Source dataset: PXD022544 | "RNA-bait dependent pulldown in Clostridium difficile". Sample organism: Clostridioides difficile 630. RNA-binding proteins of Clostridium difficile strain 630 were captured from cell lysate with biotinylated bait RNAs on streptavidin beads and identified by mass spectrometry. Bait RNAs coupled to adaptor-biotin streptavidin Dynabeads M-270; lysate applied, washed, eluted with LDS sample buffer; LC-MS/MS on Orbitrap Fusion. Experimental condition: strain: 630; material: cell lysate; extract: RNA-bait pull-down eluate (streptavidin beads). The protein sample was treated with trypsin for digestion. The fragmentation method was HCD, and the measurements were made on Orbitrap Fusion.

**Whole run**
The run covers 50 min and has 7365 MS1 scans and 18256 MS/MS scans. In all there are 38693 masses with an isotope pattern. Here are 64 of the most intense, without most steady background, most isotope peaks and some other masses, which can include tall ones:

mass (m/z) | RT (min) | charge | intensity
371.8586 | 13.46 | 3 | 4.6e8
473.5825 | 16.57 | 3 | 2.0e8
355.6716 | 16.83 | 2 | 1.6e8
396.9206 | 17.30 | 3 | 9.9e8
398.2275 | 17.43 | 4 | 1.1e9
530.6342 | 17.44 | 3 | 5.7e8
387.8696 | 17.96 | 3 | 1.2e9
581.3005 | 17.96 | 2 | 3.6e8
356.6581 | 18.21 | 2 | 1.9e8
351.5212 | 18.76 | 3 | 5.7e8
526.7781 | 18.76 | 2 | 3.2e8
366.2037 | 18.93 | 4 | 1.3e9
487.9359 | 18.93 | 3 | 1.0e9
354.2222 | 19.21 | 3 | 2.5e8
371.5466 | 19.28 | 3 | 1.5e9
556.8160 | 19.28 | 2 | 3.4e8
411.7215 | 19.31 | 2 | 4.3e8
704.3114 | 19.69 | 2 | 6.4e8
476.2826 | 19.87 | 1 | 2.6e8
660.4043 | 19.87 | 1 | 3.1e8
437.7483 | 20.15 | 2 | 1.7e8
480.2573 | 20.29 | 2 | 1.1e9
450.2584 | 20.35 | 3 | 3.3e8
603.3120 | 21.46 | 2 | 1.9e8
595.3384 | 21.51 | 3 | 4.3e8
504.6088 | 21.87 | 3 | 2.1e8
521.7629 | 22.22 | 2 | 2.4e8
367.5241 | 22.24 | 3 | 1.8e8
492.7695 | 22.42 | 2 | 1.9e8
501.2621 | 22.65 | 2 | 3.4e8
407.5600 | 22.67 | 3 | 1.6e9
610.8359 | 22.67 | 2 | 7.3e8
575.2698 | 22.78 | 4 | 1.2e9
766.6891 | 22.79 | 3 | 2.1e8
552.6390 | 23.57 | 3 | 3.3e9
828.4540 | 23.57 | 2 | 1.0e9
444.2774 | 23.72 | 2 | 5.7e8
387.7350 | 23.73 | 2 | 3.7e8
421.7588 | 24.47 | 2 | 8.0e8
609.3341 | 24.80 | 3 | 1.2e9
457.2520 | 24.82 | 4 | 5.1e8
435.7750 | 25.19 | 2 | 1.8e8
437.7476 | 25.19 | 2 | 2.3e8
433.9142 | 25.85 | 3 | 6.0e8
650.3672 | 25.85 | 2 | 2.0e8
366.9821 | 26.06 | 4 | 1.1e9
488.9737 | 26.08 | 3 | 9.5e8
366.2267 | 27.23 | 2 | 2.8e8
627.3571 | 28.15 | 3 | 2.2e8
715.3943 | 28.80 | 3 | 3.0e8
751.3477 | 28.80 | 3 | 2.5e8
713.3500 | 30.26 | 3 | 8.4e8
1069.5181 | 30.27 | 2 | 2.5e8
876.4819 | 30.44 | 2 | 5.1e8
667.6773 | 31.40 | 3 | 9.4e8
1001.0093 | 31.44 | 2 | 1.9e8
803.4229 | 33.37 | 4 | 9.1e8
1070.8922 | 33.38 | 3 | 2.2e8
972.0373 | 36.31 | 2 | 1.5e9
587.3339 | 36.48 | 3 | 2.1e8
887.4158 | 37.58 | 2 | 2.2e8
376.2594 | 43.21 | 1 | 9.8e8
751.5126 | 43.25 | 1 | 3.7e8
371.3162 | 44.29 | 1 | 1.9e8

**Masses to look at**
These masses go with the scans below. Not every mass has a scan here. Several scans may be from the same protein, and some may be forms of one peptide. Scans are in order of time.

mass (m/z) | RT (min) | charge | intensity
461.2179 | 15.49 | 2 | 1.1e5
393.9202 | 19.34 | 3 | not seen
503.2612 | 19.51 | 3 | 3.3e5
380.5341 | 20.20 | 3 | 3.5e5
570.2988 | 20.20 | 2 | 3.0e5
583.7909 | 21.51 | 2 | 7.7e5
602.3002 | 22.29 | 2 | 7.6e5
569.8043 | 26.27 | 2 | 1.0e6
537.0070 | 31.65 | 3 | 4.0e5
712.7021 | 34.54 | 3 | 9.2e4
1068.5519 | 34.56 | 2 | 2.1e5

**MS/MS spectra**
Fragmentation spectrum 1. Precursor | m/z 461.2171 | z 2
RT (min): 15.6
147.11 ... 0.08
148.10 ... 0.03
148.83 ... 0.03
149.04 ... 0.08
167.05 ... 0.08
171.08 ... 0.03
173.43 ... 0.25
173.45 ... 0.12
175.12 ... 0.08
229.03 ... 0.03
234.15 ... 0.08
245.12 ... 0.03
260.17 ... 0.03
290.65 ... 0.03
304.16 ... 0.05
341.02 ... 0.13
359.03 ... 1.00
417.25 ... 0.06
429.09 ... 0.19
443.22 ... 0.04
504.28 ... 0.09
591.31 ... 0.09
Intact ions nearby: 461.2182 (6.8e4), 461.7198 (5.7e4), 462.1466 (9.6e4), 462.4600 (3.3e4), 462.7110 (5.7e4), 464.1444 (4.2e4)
First choice: ESNSSLER
ID confidence: 90%
Alternatives: n/a
What each peak is: y1 at 175.12 | y2 at 304.16 | y3 at 417.25 | y4 at 504.28 | y5 at 591.31

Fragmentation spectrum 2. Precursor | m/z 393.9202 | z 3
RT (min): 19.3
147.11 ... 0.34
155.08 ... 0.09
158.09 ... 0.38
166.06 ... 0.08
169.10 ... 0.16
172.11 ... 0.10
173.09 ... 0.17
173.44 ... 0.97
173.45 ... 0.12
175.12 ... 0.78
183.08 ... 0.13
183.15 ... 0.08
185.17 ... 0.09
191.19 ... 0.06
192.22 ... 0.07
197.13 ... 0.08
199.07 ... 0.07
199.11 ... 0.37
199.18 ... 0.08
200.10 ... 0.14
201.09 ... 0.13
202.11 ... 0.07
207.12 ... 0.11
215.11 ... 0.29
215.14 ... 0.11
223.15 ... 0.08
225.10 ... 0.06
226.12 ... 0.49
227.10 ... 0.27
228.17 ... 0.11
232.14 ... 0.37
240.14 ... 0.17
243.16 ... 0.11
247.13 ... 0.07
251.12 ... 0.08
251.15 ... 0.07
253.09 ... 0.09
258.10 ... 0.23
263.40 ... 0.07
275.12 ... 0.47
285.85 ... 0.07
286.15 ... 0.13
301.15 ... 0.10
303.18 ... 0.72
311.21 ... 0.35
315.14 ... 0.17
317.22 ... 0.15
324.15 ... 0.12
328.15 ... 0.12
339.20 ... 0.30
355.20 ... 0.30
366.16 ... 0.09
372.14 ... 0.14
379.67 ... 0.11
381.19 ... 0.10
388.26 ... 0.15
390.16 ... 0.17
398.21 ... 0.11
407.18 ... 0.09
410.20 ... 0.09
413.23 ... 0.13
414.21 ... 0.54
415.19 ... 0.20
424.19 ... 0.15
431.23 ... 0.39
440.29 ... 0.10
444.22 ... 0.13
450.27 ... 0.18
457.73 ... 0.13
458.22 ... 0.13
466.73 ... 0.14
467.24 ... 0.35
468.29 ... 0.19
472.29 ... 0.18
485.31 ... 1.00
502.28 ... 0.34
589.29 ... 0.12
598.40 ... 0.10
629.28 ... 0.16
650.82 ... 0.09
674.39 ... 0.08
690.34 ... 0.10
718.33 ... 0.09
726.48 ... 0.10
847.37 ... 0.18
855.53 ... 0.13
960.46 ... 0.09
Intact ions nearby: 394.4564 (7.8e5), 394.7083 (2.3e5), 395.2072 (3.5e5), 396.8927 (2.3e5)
First choice: VKPEKIPAGIK
ID confidence: 90%
Alternatives: n/a
What each peak is: y1 at 147.11 | b2 at 228.17 | y5(2+) at 243.16 | y3 at 317.22 | y4 at 388.26 | y5-NH3 at 468.29 | y5 at 485.31 | y6 at 598.40 | y7 at 726.48 | y8 at 855.53

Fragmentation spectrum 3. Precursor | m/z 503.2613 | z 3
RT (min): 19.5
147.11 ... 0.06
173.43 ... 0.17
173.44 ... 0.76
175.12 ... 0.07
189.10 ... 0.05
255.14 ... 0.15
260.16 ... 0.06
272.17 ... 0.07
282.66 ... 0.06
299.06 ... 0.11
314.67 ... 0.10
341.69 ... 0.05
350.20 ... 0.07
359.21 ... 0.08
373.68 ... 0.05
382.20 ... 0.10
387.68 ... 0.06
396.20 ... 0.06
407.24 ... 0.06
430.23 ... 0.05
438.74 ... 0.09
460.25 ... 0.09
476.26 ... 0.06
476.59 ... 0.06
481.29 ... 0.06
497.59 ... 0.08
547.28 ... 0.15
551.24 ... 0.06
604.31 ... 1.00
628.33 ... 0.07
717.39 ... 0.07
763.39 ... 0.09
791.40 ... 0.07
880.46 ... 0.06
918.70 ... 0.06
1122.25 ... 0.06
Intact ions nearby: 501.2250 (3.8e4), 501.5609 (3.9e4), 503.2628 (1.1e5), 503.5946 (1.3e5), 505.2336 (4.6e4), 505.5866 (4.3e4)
First choice: GTLIENYNDIVEK
ID confidence: 90%
Alternatives: n/a
What each peak is: y1 at 147.11 | prec-NH3(3+) at 497.59 | b6 at 628.33 | y6 at 717.39 | b7 at 791.40 | y7 at 880.46

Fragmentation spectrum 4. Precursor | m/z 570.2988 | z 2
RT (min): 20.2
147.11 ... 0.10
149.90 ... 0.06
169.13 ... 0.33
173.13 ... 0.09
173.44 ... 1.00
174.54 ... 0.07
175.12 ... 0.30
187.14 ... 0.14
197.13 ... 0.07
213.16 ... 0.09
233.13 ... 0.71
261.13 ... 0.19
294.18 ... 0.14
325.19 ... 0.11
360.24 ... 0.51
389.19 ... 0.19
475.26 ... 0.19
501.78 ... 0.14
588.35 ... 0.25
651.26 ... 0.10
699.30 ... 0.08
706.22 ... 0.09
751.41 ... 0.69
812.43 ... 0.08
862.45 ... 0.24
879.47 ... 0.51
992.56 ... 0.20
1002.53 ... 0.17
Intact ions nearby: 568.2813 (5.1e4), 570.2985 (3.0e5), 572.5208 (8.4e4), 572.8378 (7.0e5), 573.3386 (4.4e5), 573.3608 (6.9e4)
First choice: M[Oxidation]IQYIDGKR
ID confidence: 99%
Alternatives: n/a
What each peak is: y1 at 175.12 | b2-CH4SO at 197.13 | a2 at 233.13 | b2 at 261.13 | b3-CH4SO at 325.19 | y3 at 360.24 | b3 at 389.19 | y4 at 475.26 | y5 at 588.35 | y6 at 751.41 | y7-NH3 at 862.45 | y7 at 879.47 | y8 at 992.56

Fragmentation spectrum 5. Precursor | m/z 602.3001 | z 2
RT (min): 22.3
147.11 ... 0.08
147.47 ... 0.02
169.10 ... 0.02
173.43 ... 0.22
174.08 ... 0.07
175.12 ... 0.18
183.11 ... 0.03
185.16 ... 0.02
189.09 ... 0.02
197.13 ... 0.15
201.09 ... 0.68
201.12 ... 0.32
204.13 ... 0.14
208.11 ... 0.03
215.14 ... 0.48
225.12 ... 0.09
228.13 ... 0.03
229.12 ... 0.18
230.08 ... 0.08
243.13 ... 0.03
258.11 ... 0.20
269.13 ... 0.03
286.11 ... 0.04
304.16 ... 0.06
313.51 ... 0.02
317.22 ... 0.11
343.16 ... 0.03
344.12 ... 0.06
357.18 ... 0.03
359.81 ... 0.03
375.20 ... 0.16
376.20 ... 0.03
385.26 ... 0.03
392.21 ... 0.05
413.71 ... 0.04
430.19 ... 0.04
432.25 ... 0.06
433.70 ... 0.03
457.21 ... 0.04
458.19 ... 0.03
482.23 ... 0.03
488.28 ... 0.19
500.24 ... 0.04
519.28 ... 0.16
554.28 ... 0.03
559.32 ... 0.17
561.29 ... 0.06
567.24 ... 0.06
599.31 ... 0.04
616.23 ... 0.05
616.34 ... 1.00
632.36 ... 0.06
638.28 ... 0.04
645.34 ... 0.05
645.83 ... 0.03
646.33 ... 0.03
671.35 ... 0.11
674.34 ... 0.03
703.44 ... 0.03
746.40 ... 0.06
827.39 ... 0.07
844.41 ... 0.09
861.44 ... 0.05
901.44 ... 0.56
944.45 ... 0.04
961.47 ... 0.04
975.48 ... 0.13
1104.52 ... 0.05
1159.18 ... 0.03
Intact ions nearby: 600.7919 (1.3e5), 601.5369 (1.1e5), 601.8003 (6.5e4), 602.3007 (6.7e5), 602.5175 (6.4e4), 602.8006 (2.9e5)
First choice: VENDNISDIGK
ID confidence: 90%
Alternatives: n/a
What each peak is: y1 at 147.11 | a2 at 201.12 | y2 at 204.13 | b2 at 229.12 | y3 at 317.22 | b3 at 343.16 | internal NDN at 344.12 | y4 at 432.25 | internal NDNI at 457.21 | b4 at 458.19 | y5 at 519.28 | y6 at 632.36 | y7 at 746.40 | y8-NH3 at 844.41 | y8 at 861.44 | y9 at 975.48 | y10 at 1104.52

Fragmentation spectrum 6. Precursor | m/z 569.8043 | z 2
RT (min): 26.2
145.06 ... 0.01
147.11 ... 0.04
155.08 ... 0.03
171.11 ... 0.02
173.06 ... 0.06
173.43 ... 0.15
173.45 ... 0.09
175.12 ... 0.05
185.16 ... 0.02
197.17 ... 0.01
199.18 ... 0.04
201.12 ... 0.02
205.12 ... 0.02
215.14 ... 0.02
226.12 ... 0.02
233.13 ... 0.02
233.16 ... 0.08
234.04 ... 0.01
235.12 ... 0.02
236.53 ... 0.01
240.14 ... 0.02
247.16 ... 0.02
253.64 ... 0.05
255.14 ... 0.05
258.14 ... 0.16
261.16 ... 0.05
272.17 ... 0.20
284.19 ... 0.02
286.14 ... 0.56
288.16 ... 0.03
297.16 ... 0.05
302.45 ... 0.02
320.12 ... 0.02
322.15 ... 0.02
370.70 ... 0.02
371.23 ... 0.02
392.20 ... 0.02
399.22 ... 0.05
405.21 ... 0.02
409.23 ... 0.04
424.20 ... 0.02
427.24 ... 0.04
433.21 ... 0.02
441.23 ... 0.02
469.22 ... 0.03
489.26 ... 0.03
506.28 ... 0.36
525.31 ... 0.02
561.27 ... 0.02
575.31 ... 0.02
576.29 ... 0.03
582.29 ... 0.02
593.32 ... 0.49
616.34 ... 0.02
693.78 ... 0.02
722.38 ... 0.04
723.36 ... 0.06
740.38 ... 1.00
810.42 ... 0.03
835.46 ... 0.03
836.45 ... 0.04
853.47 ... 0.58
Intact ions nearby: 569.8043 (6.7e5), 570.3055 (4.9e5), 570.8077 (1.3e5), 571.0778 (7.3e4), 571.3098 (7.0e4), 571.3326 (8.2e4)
First choice: not identified

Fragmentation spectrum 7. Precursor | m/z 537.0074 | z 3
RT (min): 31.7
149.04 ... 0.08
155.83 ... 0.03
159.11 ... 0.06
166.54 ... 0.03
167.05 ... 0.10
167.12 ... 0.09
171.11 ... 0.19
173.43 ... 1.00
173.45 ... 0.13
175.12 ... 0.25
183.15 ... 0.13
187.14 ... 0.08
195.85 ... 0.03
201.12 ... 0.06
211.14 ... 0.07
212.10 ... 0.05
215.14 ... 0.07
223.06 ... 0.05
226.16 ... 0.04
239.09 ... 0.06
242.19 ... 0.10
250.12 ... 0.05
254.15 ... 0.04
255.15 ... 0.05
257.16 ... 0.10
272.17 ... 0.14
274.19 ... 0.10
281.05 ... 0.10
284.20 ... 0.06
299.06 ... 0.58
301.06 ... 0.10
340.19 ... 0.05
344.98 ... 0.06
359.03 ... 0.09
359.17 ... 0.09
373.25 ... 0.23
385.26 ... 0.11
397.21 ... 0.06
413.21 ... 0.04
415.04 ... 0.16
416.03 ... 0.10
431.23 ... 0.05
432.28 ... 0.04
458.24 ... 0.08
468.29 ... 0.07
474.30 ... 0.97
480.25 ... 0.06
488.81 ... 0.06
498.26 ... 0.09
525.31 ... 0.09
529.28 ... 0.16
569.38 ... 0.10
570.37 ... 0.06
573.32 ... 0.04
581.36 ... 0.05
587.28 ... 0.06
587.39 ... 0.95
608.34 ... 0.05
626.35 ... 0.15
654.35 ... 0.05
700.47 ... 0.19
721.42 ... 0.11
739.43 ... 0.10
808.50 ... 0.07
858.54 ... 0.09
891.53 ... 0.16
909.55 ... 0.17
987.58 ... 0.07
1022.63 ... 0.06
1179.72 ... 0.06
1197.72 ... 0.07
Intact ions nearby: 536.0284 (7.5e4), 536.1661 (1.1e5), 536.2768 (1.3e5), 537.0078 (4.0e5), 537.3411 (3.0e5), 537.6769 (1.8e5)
First choice: AVIKPIEGTILTVVR
ID confidence: 99%
Alternatives: n/a
What each peak is: b2 at 171.11 | y1 at 175.12 | internal PI-CO at 183.15 | internal TI-CO at 187.14 | internal TV at 201.12 | internal PI at 211.14 | internal TI at 215.14 | internal KP at 226.16 | internal IK at 242.19 | y2-NH3 at 257.16 | y2 at 274.19 | b3 at 284.20 | internal PIE at 340.19 | y3 at 373.25 | internal PIEG at 397.21 | internal KPIE at 468.29 | y4 at 474.30 | internal PIEGT at 498.26 | y5-H2O at 569.38 | y5 at 587.39 | y6 at 700.47 | b8 at 808.50 | y8 at 858.54 | b9-H2O at 891.53 | y9 at 987.58 | b10 at 1022.63 | y11 at 1197.72

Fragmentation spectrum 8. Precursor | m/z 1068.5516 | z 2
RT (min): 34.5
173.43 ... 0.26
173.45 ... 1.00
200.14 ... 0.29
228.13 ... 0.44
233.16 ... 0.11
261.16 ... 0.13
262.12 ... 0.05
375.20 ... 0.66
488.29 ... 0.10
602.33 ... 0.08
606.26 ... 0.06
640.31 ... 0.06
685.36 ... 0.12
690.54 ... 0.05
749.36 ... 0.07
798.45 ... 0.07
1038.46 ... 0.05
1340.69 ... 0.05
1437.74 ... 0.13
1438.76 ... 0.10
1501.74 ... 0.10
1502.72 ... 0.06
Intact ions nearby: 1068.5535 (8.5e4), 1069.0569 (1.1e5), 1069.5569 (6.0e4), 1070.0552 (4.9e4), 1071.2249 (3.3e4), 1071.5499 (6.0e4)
First choice: NIFIFPNNSNIIM[Oxidation]AANQAK
ID confidence: 90%
Alternatives: n/a
What each peak is: a2 at 200.14 | b2 at 228.13 | internal IF-CO at 233.16 | internal IF at 261.16 | b3 at 375.20 | b4 at 488.29 | y6 at 602.33 | internal PNNSNI at 640.31 | y7-CH4SO at 685.36 | y7 at 749.36 | y8-CH4SO at 798.45 | y13-CH4SO at 1340.69 | y14-CH4SO at 1437.74 | y14 at 1501.74

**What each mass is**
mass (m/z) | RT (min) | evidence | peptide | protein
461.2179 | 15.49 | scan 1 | ESNSSLER | Phosphatase (Q182P9)
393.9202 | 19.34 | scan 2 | VKPEKIPAGIK | thrB
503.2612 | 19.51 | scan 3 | GTLIENYNDIVEK | thrB
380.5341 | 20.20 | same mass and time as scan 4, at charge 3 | M[Oxidation]IQYIDGKR | Phosphatase (Q182P9)
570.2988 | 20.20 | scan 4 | M[Oxidation]IQYIDGKR | Phosphatase (Q182P9)
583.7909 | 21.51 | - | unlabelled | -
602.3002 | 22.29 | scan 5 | VENDNISDIGK | Phosphatase (Q182P9)
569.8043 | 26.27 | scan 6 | unlabelled | -
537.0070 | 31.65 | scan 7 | AVIKPIEGTILTVVR | Phosphatase (Q182P9)
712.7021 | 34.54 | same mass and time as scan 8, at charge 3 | NIFIFPNNSNIIM[Oxidation]AANQAK | Phosphatase (Q182P9)
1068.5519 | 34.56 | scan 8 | NIFIFPNNSNIIM[Oxidation]AANQAK | Phosphatase (Q182P9)

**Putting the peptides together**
- Scans 1, 4, 5, 7 and 8: 5 peptides of Phosphatase (CD630_25610, Q182P9). These scans cover residues 1-9, 59-69, 123-137, 163-170 and 380-398 of its 547 residues.
- Scans 2 and 3: 2 peptides of Homoserine kinase (thrB, Q185Q8). These scans cover residues 66-76 and 224-236 of its 297 residues.